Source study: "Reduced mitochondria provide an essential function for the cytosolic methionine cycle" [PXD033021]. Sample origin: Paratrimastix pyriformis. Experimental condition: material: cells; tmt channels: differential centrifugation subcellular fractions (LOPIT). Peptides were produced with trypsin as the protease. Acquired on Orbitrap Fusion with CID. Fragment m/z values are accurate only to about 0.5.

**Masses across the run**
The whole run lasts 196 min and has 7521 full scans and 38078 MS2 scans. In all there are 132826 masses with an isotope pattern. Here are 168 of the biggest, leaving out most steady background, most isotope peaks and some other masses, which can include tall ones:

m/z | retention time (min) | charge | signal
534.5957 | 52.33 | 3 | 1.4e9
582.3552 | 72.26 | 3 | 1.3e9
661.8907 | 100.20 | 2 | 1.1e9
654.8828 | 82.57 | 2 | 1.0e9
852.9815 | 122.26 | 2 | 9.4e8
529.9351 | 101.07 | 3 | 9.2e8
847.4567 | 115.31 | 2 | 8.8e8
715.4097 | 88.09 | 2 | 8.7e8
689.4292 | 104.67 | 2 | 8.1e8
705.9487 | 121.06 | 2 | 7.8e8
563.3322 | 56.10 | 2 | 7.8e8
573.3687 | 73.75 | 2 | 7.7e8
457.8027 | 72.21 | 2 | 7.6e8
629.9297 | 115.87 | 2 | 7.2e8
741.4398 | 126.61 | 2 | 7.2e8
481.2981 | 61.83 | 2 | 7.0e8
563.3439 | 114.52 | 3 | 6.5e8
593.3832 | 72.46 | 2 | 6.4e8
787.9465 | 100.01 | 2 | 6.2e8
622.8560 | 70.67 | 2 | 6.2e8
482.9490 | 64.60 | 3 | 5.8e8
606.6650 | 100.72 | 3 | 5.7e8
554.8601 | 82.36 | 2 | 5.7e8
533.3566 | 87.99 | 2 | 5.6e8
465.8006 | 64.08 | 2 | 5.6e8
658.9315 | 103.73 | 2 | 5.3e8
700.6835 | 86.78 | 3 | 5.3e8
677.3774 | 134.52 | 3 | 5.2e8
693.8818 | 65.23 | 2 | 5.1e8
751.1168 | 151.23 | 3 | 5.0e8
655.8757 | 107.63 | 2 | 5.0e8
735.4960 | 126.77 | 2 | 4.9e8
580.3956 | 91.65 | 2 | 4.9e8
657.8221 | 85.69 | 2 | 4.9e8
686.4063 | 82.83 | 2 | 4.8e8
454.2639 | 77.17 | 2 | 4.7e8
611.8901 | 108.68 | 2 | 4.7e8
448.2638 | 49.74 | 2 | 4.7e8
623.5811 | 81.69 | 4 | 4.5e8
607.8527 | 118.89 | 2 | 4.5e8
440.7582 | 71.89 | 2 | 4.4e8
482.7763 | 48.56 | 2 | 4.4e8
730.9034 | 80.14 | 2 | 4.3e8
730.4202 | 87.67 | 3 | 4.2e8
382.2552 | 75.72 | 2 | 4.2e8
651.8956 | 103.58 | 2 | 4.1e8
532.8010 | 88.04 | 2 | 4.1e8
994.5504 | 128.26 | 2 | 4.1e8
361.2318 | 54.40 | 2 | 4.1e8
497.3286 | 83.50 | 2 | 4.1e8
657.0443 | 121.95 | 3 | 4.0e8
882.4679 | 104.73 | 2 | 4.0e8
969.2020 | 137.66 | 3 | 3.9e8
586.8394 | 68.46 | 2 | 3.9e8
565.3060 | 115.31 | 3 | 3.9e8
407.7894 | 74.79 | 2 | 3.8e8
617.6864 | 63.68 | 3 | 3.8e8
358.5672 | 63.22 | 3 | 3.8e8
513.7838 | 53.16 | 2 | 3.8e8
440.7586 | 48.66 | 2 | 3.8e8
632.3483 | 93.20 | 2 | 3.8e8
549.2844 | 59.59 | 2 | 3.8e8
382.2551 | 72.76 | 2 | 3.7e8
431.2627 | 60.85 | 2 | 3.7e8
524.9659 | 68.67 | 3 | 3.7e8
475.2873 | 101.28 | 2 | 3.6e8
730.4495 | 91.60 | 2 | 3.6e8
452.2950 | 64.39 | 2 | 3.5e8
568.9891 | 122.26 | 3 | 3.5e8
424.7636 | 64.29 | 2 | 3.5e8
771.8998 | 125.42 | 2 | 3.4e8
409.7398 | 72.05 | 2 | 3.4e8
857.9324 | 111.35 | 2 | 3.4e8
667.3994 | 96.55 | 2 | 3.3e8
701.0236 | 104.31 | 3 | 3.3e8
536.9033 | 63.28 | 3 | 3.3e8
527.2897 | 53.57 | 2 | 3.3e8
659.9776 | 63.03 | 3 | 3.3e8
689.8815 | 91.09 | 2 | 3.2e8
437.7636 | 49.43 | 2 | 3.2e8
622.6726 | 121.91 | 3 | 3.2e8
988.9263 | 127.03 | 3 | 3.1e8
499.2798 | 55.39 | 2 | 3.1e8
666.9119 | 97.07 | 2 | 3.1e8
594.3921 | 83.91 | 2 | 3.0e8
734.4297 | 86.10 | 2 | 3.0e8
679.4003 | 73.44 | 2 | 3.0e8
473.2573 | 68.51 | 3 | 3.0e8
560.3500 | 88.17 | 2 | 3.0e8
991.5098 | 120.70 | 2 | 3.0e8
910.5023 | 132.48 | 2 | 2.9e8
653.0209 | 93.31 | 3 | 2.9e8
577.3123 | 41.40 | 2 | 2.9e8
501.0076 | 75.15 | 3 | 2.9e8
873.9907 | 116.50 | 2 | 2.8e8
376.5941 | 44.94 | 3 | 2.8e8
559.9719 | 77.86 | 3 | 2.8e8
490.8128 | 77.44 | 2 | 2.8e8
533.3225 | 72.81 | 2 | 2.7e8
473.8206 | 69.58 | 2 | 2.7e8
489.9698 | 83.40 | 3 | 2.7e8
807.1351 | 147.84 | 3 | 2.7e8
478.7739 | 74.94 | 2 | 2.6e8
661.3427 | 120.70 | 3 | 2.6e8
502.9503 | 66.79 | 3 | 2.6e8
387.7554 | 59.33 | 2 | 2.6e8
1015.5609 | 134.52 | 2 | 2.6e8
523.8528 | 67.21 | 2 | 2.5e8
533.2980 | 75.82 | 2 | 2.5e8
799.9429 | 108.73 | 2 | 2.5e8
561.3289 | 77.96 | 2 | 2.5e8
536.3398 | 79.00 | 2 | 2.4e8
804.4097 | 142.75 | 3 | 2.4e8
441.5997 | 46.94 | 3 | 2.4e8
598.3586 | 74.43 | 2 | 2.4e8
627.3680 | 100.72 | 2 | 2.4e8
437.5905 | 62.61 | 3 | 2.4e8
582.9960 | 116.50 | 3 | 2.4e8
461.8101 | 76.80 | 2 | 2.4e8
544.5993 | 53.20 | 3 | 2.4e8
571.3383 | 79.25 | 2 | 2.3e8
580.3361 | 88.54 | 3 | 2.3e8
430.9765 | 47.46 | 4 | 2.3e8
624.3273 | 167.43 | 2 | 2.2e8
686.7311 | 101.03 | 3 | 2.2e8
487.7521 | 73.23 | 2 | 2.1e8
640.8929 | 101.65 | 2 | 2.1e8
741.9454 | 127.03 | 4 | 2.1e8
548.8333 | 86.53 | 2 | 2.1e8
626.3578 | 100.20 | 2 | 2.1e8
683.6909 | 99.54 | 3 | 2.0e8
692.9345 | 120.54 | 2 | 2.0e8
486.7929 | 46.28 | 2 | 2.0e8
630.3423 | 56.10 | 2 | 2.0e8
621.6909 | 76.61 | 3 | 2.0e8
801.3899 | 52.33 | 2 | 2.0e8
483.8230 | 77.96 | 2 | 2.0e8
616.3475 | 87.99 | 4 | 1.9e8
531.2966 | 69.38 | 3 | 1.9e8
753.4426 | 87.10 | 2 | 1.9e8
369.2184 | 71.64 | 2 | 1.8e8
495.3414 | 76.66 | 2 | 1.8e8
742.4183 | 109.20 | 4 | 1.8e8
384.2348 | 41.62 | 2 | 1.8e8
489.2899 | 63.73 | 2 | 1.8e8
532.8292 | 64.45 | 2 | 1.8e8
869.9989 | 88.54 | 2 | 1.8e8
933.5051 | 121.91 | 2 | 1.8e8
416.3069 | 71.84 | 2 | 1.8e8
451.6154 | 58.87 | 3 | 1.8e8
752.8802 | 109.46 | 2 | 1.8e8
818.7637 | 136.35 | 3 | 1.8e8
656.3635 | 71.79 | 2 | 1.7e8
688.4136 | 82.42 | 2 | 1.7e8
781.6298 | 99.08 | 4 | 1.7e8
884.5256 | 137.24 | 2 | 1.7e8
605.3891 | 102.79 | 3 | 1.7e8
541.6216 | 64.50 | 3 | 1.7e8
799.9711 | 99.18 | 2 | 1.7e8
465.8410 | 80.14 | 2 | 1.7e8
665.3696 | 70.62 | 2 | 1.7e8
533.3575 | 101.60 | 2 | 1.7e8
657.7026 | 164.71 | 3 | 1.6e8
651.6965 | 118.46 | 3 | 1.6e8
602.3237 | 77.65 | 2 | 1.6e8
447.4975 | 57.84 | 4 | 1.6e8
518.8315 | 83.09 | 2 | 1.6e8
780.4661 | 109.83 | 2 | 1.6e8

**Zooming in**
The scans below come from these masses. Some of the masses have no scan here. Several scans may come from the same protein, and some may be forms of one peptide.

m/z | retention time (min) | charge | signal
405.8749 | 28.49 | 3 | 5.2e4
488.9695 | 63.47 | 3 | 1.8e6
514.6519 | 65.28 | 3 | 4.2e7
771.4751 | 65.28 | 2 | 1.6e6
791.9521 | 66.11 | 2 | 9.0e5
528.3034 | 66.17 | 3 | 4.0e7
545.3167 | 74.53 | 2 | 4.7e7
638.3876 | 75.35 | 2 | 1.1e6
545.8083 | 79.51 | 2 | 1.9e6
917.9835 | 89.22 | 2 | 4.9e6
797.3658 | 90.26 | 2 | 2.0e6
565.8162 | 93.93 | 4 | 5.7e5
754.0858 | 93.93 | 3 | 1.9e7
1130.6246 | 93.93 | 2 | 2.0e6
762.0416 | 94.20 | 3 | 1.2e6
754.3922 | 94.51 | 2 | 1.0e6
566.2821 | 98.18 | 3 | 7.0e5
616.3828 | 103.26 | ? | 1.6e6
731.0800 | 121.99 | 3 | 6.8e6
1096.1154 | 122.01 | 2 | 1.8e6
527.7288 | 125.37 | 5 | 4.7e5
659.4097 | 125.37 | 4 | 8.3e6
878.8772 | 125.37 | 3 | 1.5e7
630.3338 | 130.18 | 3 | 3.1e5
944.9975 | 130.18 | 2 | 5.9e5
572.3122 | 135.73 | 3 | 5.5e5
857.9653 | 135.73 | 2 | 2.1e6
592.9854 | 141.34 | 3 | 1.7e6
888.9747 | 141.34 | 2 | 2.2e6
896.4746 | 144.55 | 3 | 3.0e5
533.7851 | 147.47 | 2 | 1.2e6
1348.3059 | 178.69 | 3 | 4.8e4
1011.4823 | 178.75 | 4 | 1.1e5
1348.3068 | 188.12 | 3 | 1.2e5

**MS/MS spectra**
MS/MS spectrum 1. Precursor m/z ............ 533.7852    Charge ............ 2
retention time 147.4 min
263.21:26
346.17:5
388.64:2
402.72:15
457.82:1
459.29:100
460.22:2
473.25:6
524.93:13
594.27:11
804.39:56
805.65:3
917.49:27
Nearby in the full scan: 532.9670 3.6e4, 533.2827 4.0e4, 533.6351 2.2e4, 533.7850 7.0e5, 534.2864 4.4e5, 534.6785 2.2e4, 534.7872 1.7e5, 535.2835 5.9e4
Identified fragments:
263.21,y2 +LM
473.25,y4 +PI
594.27,b3 +(tmt)-GC(cam)F
346.17,b4^2 +P
804.39,b5 +I
917.49,b6 +L
524.93,precursor-H2O^2
Best hit: (tmt)-GC(cam)FPILM
Certainty: 98%

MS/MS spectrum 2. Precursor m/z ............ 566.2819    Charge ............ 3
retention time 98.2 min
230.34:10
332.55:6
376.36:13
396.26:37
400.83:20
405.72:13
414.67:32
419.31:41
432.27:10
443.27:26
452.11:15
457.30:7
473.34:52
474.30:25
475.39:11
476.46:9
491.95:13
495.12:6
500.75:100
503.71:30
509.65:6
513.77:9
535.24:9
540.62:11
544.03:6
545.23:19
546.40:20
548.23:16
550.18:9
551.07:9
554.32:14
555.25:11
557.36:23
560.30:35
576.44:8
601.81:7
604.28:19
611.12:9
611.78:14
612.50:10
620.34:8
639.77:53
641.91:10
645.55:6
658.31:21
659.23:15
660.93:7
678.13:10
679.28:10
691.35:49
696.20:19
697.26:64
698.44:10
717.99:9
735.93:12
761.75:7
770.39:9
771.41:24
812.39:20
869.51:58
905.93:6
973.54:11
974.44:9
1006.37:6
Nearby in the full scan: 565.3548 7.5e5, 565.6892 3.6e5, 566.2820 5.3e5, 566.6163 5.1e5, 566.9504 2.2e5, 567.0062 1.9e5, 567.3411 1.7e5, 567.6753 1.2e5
Identified fragments:
419.31,y3 +LMR
697.26,y5 +YD
812.39,y6 +N(deam)
869.51,y7 +G
1006.37,y8 +H
503.71,y8^2
678.13,y11^2 +NFS
457.30,b2 +(tmt)-LN
604.28,b3 +F
691.35,b4 +S
443.27,b6^2 +HG
500.75,b7^2 +N(deam)
639.77,b9^2 +YD
696.20,b10^2 +L
761.75,b11^2 +M
491.95,b7-H2O^2
576.44,a3
414.67,b5^2 or y10^3
560.30,precursor-H2O^3
698.44,y5+i
Best hit: (tmt)-LNFSHGN(deam)YDLMR
Certainty: 99%

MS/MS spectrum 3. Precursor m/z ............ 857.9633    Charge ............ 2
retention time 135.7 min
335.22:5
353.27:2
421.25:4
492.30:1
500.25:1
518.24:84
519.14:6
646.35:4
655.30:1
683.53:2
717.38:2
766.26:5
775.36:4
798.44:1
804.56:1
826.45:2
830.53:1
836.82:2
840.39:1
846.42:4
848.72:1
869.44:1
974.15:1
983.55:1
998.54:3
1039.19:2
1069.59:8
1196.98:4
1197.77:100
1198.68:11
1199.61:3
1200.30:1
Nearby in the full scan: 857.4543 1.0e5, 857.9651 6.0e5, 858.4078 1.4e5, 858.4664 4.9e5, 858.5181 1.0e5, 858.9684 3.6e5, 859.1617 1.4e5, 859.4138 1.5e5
Identified fragments:
421.25,y4
518.24,y5 +P
646.35,y6 +Q
717.38,y7 +A
846.42,y8 +E
683.53,b4
998.54,b7 +DAE
1069.59,b8 +A
1197.77,b9 +Q
519.14,y5+i
1198.68,b9+i
Best hit: (tmt)-QILVDAEAQPPSAF
Certainty: 99%

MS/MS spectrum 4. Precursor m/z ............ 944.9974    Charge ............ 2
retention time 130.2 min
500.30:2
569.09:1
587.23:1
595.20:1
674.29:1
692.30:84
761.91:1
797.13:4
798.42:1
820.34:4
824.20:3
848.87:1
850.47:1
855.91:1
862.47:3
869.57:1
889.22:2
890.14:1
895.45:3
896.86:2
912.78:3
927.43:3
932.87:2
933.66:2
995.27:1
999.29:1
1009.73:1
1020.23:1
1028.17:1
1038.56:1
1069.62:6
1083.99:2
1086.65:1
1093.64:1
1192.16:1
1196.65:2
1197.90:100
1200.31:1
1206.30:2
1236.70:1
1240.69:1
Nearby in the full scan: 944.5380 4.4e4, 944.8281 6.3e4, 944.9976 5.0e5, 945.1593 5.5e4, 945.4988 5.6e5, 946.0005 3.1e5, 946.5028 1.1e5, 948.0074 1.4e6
Against scan 3, the neutral mass is about 174.07 Da heavier. Recurring here: that scan's b8. Shifted by that mass: that scan's y5 to 692.30 (y7 here), y6 to 820.34 (y8 here).
Identified fragments:
692.30,y7
820.34,y8 +Q
1069.62,b8
Best hit: (tmt)-QILVDAEAQPPSAFSS
Certainty: 90%

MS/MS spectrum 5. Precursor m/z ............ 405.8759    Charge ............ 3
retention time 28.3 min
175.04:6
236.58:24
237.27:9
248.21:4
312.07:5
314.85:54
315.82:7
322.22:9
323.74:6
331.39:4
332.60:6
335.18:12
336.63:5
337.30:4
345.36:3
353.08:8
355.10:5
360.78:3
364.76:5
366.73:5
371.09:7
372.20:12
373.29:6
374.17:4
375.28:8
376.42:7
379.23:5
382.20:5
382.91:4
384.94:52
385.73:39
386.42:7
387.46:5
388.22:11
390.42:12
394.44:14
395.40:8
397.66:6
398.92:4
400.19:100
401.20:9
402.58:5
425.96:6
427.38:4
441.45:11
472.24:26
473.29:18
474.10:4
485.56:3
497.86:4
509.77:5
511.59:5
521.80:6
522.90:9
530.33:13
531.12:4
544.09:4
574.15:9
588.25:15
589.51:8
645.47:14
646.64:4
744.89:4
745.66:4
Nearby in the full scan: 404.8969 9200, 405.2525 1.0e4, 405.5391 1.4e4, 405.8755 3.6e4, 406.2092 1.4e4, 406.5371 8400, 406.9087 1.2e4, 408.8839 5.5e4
Identified fragments:
335.18,y2 +C(cam)R
472.24,y3 +H
236.58,y3^2
314.85,y5^2 +GV
372.20,y6^2 +D
588.25,b4
645.47,b5 +G
441.45,b7^2 +VH
400.19,precursor-H2O^3
646.64,b5+i
Best hit: (tmt)-TAADGVHC(cam)R
Certainty: 99%

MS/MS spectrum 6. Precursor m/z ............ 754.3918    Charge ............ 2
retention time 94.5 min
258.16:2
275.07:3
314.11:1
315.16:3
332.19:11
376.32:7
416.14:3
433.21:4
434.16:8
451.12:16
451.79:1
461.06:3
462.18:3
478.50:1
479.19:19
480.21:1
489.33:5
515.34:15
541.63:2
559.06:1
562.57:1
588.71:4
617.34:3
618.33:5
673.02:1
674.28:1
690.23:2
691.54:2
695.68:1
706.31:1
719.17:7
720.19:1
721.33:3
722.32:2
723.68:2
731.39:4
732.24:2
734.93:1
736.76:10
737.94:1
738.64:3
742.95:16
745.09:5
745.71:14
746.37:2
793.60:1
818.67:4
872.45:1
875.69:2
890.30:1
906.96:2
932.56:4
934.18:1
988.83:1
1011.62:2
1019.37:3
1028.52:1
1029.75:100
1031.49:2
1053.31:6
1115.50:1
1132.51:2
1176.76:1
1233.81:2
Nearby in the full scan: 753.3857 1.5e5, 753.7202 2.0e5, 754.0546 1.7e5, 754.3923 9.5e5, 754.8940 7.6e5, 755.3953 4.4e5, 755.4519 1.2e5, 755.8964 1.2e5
Identified fragments:
376.32,y1 +K(tmt)
489.33,y2 +L
618.33,y3 +E
731.39,y4 +I
818.67,y5 +S
875.69,y6 +G
932.56,y7 +G
1029.75,y8 +P
515.34,y8^2
1233.81,y10 +GF
617.34,y10^2
275.07,b2 +C(cam)N
332.19,b3 +G
479.19,b4 +F
1019.37,b10
315.16,b3-NH3
461.06,b4-H2O
462.18,b4-NH3
451.12,a4
745.71,precursor-H2O^2
480.21,b4+i
732.24,y4+i
Best hit: C(cam)NGFPGGSIELK(tmt)
Certainty: 99%

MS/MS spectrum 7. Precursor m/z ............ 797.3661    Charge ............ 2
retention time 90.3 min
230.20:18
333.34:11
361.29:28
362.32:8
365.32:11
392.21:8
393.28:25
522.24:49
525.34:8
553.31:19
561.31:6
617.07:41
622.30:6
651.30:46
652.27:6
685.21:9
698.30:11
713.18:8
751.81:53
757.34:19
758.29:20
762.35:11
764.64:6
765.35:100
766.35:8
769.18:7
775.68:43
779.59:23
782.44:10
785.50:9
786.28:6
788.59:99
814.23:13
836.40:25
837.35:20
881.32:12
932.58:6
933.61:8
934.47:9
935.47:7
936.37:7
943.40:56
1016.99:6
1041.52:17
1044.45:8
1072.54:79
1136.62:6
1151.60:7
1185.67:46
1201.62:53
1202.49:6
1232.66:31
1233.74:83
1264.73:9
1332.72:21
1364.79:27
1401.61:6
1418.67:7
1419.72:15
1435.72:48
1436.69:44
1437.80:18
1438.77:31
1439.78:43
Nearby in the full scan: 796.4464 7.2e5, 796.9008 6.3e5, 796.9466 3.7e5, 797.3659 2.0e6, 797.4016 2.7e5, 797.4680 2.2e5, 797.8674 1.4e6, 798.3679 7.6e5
Identified fragments:
522.24,y4
651.30,y5 +E
881.32,y7 +TE
1041.52,y8 +C(cam)
1201.62,y9 +C(cam)
393.28,b1 +(tmt)-Y
553.31,b2 +C(cam)
713.18,b3 +C(cam)
814.23,b4 +T
943.40,b5 +E
1072.54,b6 +E
1185.67,b7 +L
1332.72,b8 +F
1419.72,b9 +S
392.21,y3-NH3
1401.61,b9-H2O
365.32,a1
525.34,a2
685.21,a3
1044.45,a6
788.59,precursor-H2O^2
652.27,y5+i
1202.49,y9+i
Best hit: (tmt)-YC(cam)C(cam)TEELFSR
Certainty: 99%

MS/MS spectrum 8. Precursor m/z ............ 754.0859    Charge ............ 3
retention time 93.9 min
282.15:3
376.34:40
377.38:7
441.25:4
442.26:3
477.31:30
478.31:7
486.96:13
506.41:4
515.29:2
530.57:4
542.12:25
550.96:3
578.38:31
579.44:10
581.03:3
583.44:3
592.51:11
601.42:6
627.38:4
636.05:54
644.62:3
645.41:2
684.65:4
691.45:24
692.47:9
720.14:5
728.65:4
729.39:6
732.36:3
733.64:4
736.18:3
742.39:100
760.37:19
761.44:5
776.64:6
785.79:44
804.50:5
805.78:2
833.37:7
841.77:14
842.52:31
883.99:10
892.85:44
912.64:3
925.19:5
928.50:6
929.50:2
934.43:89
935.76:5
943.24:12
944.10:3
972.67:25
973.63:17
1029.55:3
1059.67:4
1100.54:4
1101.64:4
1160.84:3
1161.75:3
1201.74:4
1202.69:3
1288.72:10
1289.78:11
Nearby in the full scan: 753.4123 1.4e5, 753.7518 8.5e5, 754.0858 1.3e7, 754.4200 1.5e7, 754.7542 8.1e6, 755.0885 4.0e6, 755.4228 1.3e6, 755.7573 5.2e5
Identified fragments:
376.34,y1 +K(tmt)
477.31,y2 +T
578.38,y3 +T
691.45,y4 +I
804.50,y5 +I
972.67,y7 +PA
486.96,y7^2
1059.67,y8 +S
1160.84,y9 +T
581.03,y9^2
760.37,b6
928.50,b8 +PA
1029.55,b9 +T
515.29,b9^2
1100.54,b10 +A
550.96,b10^2
1201.74,b11 +T
601.42,b11^2
1288.72,b12 +S
785.79,b15^2 +PAI
841.77,b16^2 +I
892.85,b17^2 +T
943.24,b18^2 +T
742.39,b6-H2O
592.51,b11-H2O^2
636.05,b12-H2O^2
732.36,a6
377.38,y1+i
478.31,y2+i
579.44,y3+i
692.47,y4+i
761.44,b6+i
929.50,b8+i
973.63,y7+i
1202.69,b11+i
Best hit: (tmt)-SAEDGAPATATSPAIITTK(tmt)
Certainty: 99%

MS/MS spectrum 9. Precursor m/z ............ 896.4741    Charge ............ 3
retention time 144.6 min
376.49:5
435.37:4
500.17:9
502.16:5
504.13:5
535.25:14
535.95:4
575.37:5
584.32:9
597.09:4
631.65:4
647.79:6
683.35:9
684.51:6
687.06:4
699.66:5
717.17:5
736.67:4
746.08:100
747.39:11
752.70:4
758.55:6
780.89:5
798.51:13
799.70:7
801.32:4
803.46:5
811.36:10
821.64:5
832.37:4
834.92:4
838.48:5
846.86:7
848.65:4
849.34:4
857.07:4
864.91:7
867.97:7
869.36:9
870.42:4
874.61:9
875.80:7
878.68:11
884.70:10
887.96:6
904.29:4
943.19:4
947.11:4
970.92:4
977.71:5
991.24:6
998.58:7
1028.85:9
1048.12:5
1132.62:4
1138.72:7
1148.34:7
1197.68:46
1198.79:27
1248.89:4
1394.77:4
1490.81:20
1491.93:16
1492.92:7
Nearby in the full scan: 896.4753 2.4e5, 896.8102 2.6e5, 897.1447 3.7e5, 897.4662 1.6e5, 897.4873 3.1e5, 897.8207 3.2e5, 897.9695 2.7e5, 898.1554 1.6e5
Against scan 3, the neutral mass is about 972.49 Da heavier. The peaks in common include scan 3's b4, b7 and b9. Shifted by that mass: that scan's y5 to 1490.81 (y14 here).
Identified fragments:
575.37,y5
1138.72,y10
1490.81,y14
746.08,y14^2
584.32,b3 +(tmt)-QIL
683.35,b4 +V
798.51,b5 +D
869.36,b6 +A
998.58,b7 +E
500.17,b7^2
535.25,b8^2 +A
1197.68,b9 +Q
799.70,b5+i
870.42,b6+i
1198.79,b9+i
1491.93,y14+i
Best hit: (tmt)-QILVDAEAQPPSAFSSQ(deam)LADITR
Certainty: 90%

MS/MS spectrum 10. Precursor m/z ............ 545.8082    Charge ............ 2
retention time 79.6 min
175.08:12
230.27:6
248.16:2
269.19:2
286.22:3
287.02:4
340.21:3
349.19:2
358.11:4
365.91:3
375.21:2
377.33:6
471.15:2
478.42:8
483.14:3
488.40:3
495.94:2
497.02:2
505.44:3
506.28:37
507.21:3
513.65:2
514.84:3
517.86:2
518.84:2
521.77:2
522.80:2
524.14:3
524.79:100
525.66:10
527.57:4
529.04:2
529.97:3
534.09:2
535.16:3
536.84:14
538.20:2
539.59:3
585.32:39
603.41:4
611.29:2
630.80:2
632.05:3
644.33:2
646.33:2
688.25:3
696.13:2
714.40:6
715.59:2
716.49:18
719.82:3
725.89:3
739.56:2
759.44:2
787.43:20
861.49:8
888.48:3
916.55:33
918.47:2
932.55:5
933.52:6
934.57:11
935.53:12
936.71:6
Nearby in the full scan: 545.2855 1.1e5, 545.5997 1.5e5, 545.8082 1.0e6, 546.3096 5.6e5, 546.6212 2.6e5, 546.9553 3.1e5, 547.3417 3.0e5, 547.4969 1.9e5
Identified fragments:
175.08,y1 +R
375.21,y3 +AE
585.32,y5 +PL
714.40,y6 +Q(deam)
377.33,b1 +(tmt)-F
506.28,b2 +Q(deam)
603.41,b3 +P
716.49,b4 +L
787.43,b5 +A
916.55,b6 +E
286.22,y2-H2O
478.42,a2
536.84,precursor-H2O^2
507.21,b2+i
715.59,y6+i
Best hit: (tmt)-FQ(deam)PLAER
Certainty: 99%

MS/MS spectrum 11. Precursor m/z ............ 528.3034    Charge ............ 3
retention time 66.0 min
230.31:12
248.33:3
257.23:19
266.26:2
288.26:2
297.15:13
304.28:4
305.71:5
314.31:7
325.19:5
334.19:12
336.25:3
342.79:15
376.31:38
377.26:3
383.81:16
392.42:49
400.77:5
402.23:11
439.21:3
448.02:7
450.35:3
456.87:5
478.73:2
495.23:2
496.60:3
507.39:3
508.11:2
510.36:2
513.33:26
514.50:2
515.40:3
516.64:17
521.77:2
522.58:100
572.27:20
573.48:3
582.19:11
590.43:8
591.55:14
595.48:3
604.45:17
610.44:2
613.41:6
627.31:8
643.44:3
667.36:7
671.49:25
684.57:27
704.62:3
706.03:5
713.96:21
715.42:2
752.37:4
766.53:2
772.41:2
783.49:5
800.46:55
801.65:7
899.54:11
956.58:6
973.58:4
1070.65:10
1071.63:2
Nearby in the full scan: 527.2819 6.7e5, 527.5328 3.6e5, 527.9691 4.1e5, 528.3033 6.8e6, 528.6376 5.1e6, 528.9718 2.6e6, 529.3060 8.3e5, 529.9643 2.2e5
Identified fragments:
376.31,y1 +K(tmt)
513.33,y2 +H
257.23,y2^2
627.31,y3 +N
314.31,y3^2
684.57,y4 +G
342.79,y4^2
783.49,y5 +V
392.42,y5^2
456.87,y6^2 +E
591.55,y9^2 +LGV
402.23,b2 +(tmt)-GD
515.40,b3 +L
572.27,b4 +G
671.49,b5 +V
336.25,b5^2
800.46,b6 +E
400.77,b6^2
899.54,b7 +V
450.35,b7^2
956.58,b8 +G
1070.65,b9 +N
604.45,b10^2 +H
610.44,y3-NH3
667.36,y4-NH3
522.58,precursor-H2O^3
377.26,y1+i
514.50,y2+i
801.65,b6+i
1071.63,b9+i
Best hit: (tmt)-GDLGVEVGNHK(tmt)
Certainty: 99%

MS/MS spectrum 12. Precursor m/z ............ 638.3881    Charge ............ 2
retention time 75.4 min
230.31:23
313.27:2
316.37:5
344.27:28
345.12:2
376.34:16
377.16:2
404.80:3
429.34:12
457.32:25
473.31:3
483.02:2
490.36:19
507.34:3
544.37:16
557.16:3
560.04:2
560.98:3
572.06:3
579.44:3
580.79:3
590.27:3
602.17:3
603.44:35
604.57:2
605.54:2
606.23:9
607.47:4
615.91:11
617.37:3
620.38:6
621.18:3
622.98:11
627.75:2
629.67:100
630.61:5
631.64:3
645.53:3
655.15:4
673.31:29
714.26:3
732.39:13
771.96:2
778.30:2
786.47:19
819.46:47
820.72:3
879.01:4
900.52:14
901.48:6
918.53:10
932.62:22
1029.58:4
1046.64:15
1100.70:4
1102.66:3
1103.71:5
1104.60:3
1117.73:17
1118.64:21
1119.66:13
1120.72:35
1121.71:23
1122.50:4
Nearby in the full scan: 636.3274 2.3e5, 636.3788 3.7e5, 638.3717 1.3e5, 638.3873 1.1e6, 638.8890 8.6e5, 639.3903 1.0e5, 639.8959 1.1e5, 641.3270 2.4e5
Identified fragments:
376.34,y1 +K(tmt)
490.36,y2 +N
603.44,y3 +L
732.39,y4 +E
544.37,b4
673.31,b5 +E
786.47,b6 +L
900.52,b7 +N
629.67,precursor-H2O^2
377.16,y1+i
604.57,y3+i
901.48,b7+i
Best hit: (tmt)-TAAAELNK(tmt)
Certainty: 95%

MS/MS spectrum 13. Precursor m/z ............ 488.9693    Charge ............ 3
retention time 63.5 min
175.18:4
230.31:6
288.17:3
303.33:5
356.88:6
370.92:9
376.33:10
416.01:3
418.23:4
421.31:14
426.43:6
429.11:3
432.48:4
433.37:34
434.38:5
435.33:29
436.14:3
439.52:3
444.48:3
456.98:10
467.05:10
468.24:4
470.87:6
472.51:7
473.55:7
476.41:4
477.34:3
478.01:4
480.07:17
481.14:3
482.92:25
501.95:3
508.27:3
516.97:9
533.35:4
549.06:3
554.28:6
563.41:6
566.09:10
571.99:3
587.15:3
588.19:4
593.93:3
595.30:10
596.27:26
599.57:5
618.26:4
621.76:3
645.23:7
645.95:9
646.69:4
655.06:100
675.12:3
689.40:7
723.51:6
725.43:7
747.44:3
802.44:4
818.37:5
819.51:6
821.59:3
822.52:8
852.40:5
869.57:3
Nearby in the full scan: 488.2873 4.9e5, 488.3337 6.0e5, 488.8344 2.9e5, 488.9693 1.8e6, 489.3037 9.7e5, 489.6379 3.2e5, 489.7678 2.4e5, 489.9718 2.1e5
Identified fragments:
376.33,y1 +K(tmt)
433.37,y2 +G
596.27,y3 +Y
725.43,y4 +E
370.92,b4^2
869.57,b5 +E
435.33,b5^2
516.97,b6^2 +Y
434.38,y2+i
Best hit: (tmt)-RIIQEYGK(tmt)
Certainty: 99%

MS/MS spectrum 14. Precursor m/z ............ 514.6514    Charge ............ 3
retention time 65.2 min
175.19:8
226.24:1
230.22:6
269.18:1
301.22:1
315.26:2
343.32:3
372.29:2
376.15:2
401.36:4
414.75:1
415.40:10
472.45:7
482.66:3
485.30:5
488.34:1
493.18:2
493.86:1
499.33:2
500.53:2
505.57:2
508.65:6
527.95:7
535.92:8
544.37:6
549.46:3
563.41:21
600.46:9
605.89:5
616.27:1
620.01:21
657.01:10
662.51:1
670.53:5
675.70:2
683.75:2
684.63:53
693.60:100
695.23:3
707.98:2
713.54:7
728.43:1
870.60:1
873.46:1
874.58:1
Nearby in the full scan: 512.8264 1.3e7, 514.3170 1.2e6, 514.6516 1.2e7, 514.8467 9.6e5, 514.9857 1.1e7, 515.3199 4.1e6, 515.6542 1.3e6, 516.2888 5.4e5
Identified fragments:
175.19,y1 +R
713.54,y6
535.92,y7^2 +K(tmt)
600.46,y8^2 +E
343.32,b1 +(tmt)-I
472.45,b2 +E
415.40,b3^2 +K(tmt)
527.95,b5^2 +PQ
563.41,b6^2 +A
620.01,b7^2 +I
684.63,b8^2 +E
Best hit: (tmt)-IEK(tmt)PQAIER
Certainty: 99%

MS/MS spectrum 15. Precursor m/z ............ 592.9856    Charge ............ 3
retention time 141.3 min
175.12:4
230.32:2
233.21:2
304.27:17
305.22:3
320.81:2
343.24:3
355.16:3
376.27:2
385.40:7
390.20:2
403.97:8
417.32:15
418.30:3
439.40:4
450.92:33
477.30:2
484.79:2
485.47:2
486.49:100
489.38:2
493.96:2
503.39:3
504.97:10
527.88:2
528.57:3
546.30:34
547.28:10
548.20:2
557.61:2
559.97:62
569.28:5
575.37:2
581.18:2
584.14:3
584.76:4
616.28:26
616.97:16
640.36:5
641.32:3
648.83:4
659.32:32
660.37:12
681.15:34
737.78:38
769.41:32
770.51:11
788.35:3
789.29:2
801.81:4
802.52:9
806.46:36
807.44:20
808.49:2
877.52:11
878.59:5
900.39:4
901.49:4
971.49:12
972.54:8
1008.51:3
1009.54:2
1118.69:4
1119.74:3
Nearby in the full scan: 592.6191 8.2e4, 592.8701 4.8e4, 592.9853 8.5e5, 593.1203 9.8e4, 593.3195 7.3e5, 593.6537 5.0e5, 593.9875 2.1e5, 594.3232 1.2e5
Identified fragments:
175.12,y1 +R
304.27,y2 +E
417.32,y3 +L
546.30,y4 +E
659.32,y5 +I
806.46,y6 +F
403.97,y6^2
877.52,y7 +A
439.40,y7^2
1008.51,y8 +M
504.97,y8^2
343.24,b1 +(tmt)-I
640.36,b4 +PEA
769.41,b5 +E
900.39,b6 +M
450.92,b6^2
971.49,b7 +A
486.49,b7^2
1118.69,b8 +F
559.97,b8^2
616.28,b9^2 +I
681.15,b10^2 +E
737.78,b11^2 +L
418.30,y3+i
547.28,y4+i
660.37,y5+i
770.51,b5+i
807.44,y6+i
878.59,y7+i
972.54,b7+i
1009.54,y8+i
Best hit: (tmt)-IPEAEMAFIELER
Certainty: 99%

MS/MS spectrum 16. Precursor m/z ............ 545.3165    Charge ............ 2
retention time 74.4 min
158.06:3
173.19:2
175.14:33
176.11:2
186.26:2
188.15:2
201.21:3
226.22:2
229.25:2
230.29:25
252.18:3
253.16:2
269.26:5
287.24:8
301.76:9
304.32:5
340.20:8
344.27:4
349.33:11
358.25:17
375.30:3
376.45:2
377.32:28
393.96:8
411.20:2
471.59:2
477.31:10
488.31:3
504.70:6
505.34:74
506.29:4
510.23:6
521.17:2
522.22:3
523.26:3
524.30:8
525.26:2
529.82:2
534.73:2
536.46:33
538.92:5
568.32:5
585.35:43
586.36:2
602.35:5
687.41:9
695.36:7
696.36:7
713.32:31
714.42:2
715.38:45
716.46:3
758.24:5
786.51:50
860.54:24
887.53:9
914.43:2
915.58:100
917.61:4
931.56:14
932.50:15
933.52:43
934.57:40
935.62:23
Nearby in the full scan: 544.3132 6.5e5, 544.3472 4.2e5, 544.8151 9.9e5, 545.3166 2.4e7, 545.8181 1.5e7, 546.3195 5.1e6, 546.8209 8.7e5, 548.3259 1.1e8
Against scan 10, this peptide measures about 0.98 Da lighter. Recurring here: that scan's b1, y1, y3 and y5.
Identified fragments:
175.14,y1 +R
304.32,y2 +E
375.30,y3 +A
585.35,y5 +PL
713.32,y6 +Q
377.32,b1 +(tmt)-F
505.34,b2 +Q
602.35,b3 +P
715.38,b4 +L
786.51,b5 +A
915.58,b6 +E
158.06,y1-NH3
287.24,y2-NH3
358.25,y3-NH3
568.32,y5-NH3
695.36,y6-H2O
349.33,a1
477.31,a2
687.41,a4
887.53,a6
536.46,precursor-H2O^2
506.29,b2+i
586.36,y5+i
714.42,y6+i
716.46,b4+i
Best hit: (tmt)-FQPLAER
Certainty: 99%

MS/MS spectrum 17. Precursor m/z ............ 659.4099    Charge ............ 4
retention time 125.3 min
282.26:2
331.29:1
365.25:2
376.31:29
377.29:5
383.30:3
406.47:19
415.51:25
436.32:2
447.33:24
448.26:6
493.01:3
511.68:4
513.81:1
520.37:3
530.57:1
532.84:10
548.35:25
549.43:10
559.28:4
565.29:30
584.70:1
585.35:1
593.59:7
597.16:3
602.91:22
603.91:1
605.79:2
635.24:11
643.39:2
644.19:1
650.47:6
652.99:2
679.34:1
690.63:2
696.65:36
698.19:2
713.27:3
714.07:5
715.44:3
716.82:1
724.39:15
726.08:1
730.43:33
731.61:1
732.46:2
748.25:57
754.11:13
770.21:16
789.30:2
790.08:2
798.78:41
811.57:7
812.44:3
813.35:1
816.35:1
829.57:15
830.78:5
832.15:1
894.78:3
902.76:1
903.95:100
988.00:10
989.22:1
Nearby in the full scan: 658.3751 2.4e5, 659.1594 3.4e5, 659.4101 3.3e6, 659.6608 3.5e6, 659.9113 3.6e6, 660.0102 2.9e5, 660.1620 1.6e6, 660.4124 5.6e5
Identified fragments:
376.31,y1 +K(tmt)
447.33,y2 +A
548.35,y3 +T
829.57,y6 +PAL
415.51,y6^2
520.37,y8^2 +PL
493.01,b5^2
770.21,b10^2
798.78,b11^2 +G
903.95,b13^2 +PL
988.00,b15^2 +PA
715.44,y5-NH3
811.57,y6-H2O
377.29,y1+i
448.26,y2+i
549.43,y3+i
Best hit: (tmt)-K(tmt)GINLPQTDLGPLPALTAK(tmt)
Certainty: 99%

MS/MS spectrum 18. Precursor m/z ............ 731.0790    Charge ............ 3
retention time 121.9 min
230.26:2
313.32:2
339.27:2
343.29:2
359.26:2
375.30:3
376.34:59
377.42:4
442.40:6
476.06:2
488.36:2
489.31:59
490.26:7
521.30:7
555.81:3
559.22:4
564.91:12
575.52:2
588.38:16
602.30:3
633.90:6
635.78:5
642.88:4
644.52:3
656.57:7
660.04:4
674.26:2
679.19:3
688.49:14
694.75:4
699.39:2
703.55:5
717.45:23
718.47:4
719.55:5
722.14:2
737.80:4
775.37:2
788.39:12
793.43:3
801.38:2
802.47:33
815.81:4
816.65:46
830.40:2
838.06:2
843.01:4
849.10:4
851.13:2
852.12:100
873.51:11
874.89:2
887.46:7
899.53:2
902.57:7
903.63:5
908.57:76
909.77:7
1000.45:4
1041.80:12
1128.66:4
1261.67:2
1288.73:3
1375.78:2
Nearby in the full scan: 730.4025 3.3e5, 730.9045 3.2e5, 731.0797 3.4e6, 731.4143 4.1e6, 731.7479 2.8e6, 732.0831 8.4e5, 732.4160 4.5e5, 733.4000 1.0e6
Identified fragments:
376.34,y1 +K(tmt)
489.31,y2 +L
588.38,y3 +V
717.45,y4 +E
816.65,y5 +V
660.04,y10^2
343.29,b1 +(tmt)-I
442.40,b2 +V
703.55,b4 +C(cam)T
873.51,b6 +IG
1041.80,b8 +PA
521.30,b8^2
1128.66,b9 +S
564.91,b9^2
1288.73,b10 +C(cam)
802.47,b13^2 +SVE
852.12,b14^2 +V
908.57,b15^2 +L
793.43,b13-H2O^2
843.01,b14-H2O^2
788.39,a5
688.49,y11^2 or b11^2
377.42,y1+i
490.26,y2+i
718.47,y4+i
Best hit: (tmt)-IVC(cam)TIGPASC(cam)SVEVLK(tmt)
Certainty: 99%

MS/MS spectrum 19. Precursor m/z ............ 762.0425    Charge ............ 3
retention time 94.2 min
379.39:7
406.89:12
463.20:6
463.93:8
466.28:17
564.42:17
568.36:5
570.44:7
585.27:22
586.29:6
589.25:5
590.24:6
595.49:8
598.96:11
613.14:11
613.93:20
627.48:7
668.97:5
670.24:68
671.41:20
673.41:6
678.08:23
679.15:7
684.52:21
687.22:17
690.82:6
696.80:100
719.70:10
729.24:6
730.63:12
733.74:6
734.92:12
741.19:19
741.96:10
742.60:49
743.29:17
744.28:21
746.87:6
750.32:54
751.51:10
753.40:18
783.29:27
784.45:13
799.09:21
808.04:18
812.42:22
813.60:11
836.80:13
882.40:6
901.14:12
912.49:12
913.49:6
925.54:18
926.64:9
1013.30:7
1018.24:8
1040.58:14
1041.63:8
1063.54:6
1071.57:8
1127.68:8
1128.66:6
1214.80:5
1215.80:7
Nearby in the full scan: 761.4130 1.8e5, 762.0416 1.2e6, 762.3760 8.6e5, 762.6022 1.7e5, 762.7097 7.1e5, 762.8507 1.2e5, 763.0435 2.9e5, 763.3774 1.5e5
Identified fragments:
466.28,y4
613.14,y5 +M(ox)
670.24,y6 +G
783.29,y7 +I
912.49,y8 +E
1013.30,y9 +T
585.27,b4
684.52,b5 +V
812.42,b6 +Q
925.54,b7 +L
1040.58,b8 +D
1127.68,b9 +S
808.04,b14^2
613.93,y12-H2O^2
568.36,b4-NH3
598.96,b10-H2O^2
627.48,b11-H2O^2
678.08,b12-H2O^2
742.60,b13-H2O^2
799.09,b14-H2O^2
901.14,b16-H2O^2
586.29,b4+i
671.41,y6+i
784.45,y7+i
813.60,b6+i
913.49,y8+i
926.64,b7+i
1041.63,b8+i
1128.66,b9+i
Best hit: (tmt)-GLGQVQLDSSGTEIGM(ox)SM(ox)GR
Certainty: 99%

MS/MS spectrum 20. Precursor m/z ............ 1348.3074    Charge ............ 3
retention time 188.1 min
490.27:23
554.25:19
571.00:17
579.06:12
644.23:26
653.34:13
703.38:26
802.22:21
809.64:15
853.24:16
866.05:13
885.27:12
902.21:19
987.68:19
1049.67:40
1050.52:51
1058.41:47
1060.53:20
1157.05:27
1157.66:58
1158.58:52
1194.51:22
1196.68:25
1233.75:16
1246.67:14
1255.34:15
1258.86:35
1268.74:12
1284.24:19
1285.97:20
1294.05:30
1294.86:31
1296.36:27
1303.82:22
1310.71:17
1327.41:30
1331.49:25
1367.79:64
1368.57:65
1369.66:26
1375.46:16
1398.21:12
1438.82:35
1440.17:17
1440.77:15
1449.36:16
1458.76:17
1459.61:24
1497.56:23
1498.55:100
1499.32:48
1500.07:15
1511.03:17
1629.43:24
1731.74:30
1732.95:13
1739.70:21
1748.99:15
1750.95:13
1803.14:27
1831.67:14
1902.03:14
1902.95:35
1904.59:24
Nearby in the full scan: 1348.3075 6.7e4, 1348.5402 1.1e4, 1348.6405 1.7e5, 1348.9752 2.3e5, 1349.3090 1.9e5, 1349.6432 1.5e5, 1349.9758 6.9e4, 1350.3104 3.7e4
Identified fragments:
554.25,y4
653.34,y5 +V
853.24,y7 +EA
1049.67,y9 +PV
1196.68,y10 +F
1310.71,y11 +N
1367.79,y12 +G
1438.82,y13 +A
1739.70,y16 +ETA
1157.05,y22^2
703.38,b5
987.68,b8 +VAN
1058.41,b9 +A
1157.66,b10 +V
1458.76,b12 +WD
1731.74,b15 +GTD
902.21,b16^2 +A
1902.03,b17 +V
1284.24,y25-H2O^2
1440.77,b12-H2O
1258.86,b23-H2O^2
1158.58,b10+i
Best hit: (tmt)-AEASDVANAVWDGTDAVMLSAETAAGNFPVEAVTM(ox)MR
Certainty: 50%
Other candidates: (tmt)-AEASDVANAVWDGTDAVMLSAETAAGNFPVEAVTMM(ox)R - 45%

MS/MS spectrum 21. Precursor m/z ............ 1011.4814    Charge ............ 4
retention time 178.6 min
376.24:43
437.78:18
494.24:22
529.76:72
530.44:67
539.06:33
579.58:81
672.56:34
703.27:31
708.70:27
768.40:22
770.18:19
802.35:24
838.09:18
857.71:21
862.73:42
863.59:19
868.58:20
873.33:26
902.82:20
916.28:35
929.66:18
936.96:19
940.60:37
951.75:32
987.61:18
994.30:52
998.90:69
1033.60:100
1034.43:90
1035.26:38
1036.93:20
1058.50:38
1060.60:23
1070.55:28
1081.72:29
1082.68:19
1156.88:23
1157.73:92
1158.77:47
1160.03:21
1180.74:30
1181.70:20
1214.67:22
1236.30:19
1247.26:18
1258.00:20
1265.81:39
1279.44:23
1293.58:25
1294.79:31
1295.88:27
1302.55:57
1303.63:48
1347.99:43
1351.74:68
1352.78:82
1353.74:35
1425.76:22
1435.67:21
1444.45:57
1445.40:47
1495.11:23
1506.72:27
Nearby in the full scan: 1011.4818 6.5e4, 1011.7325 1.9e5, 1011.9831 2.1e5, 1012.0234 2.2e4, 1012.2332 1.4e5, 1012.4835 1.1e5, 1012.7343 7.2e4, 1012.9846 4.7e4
Identified fragments:
1033.60,y9
1180.74,y10 +F
1294.79,y11 +N
1351.74,y12 +G
862.73,y16^2
1156.88,y22^2
1293.58,y25^2 +GTD
703.27,b5
802.35,b6 +V
873.33,b7 +A
987.61,b8 +N
1058.50,b9 +A
1157.73,b10 +V
1081.72,b19^2
1158.77,b10+i
1181.70,y10+i
1295.88,y11+i
Best hit: (tmt)-AEASDVANAVWDGTDAVM(ox)LSAETAAGNFPVEAVTMMR
Certainty: 90%

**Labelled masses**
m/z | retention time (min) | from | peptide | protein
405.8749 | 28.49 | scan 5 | (tmt)-TAADGVHC(cam)R | Pyruvate kinase (A0ABQ8UQ29)
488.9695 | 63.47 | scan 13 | (tmt)-RIIQEYGK(tmt) | Pyruvate kinase (A0ABQ8UQ29)
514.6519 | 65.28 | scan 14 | (tmt)-IEK(tmt)PQAIER | Pyruvate kinase (A0ABQ8UQ29)
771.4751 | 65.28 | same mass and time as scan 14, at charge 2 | (tmt)-IEK(tmt)PQAIER | Pyruvate kinase (A0ABQ8UQ29)
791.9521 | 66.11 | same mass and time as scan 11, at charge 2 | (tmt)-GDLGVEVGNHK(tmt) | Pyruvate kinase (A0ABQ8UQ29)
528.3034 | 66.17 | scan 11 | (tmt)-GDLGVEVGNHK(tmt) | Pyruvate kinase (A0ABQ8UQ29)
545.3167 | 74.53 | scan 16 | (tmt)-FQPLAER | Pyruvate kinase (A0ABQ8UQ29)
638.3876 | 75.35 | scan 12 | (tmt)-TAAAELNK(tmt) | Pyruvate kinase (A0ABQ8UQ29)
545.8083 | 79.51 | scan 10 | (tmt)-FQ(deam)PLAER | Pyruvate kinase (A0ABQ8UQ29)
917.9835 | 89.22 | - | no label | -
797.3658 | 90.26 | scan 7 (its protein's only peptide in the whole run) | (tmt)-YC(cam)C(cam)TEELFSR | GOST seven transmembrane domain-containing protein (A0ABQ8UKM8) (rests on one peptide)
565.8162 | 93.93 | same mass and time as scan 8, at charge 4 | (tmt)-SAEDGAPATATSPAIITTK(tmt) | Pyruvate kinase (A0ABQ8UQ29)
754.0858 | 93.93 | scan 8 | (tmt)-SAEDGAPATATSPAIITTK(tmt) | Pyruvate kinase (A0ABQ8UQ29)
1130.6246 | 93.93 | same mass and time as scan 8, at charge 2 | (tmt)-SAEDGAPATATSPAIITTK(tmt) | Pyruvate kinase (A0ABQ8UQ29)
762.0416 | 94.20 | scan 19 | (tmt)-GLGQVQLDSSGTEIGM(ox)SM(ox)GR | Pyruvate kinase (A0ABQ8UQ29)
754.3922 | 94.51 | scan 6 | C(cam)NGFPGGSIELK(tmt) | Pyruvate kinase (A0ABQ8UQ29)
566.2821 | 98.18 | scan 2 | (tmt)-LNFSHGN(deam)YDLMR | Pyruvate kinase (A0ABQ8UQ29)
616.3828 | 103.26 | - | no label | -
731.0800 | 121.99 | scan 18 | (tmt)-IVC(cam)TIGPASC(cam)SVEVLK(tmt) | Pyruvate kinase (A0ABQ8UQ29)
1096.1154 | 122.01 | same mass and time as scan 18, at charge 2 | (tmt)-IVC(cam)TIGPASC(cam)SVEVLK(tmt) | Pyruvate kinase (A0ABQ8UQ29)
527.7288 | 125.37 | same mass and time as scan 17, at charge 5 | (tmt)-K(tmt)GINLPQTDLGPLPALTAK(tmt) | Pyruvate kinase (A0ABQ8UQ29)
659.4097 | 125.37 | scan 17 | (tmt)-K(tmt)GINLPQTDLGPLPALTAK(tmt) | Pyruvate kinase (A0ABQ8UQ29)
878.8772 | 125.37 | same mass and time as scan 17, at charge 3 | (tmt)-K(tmt)GINLPQTDLGPLPALTAK(tmt) | Pyruvate kinase (A0ABQ8UQ29)
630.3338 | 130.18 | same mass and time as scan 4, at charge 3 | (tmt)-QILVDAEAQPPSAFSS | Pyruvate kinase (A0ABQ8UQ29)
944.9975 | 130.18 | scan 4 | (tmt)-QILVDAEAQPPSAFSS | Pyruvate kinase (A0ABQ8UQ29)
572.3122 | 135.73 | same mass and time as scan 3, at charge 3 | (tmt)-QILVDAEAQPPSAF | Pyruvate kinase (A0ABQ8UQ29)
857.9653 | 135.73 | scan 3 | (tmt)-QILVDAEAQPPSAF | Pyruvate kinase (A0ABQ8UQ29)
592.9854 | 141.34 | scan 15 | (tmt)-IPEAEMAFIELER | Pyruvate kinase (A0ABQ8UQ29)
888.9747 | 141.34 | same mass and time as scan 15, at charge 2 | (tmt)-IPEAEMAFIELER | Pyruvate kinase (A0ABQ8UQ29)
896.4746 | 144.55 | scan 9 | (tmt)-QILVDAEAQPPSAFSSQ(deam)LADITR | Pyruvate kinase (A0ABQ8UQ29)
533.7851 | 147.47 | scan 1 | (tmt)-GC(cam)FPILM | Pyruvate kinase (A0ABQ8UQ29)
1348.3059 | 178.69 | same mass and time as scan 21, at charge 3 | (tmt)-AEASDVANAVWDGTDAVM(ox)LSAETAAGNFPVEAVTMMR | Pyruvate kinase (A0ABQ8UQ29)
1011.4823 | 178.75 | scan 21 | (tmt)-AEASDVANAVWDGTDAVM(ox)LSAETAAGNFPVEAVTMMR | Pyruvate kinase (A0ABQ8UQ29)
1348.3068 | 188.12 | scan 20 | (tmt)-AEASDVANAVWDGTDAVMLSAETAAGNFPVEAVTM(ox)MR (site uncertain) | Pyruvate kinase (A0ABQ8UQ29)

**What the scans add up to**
- Scans 1, 2, 3, 4, 5, 6, 8, 9, 10, 11, 12, 13, 14, 15, 16, 17, 18, 19, 20 and 21: 18 peptides of Pyruvate kinase (PAPYR_3216, A0ABQ8UQ29). These scans cover residues 7-22, 34-45, 53-60, 75-86, 96-121, 142-150, 161-179, 212-219, 227-235, 251-261, 299-378, 432-438 and 441-453 of its 642 residues.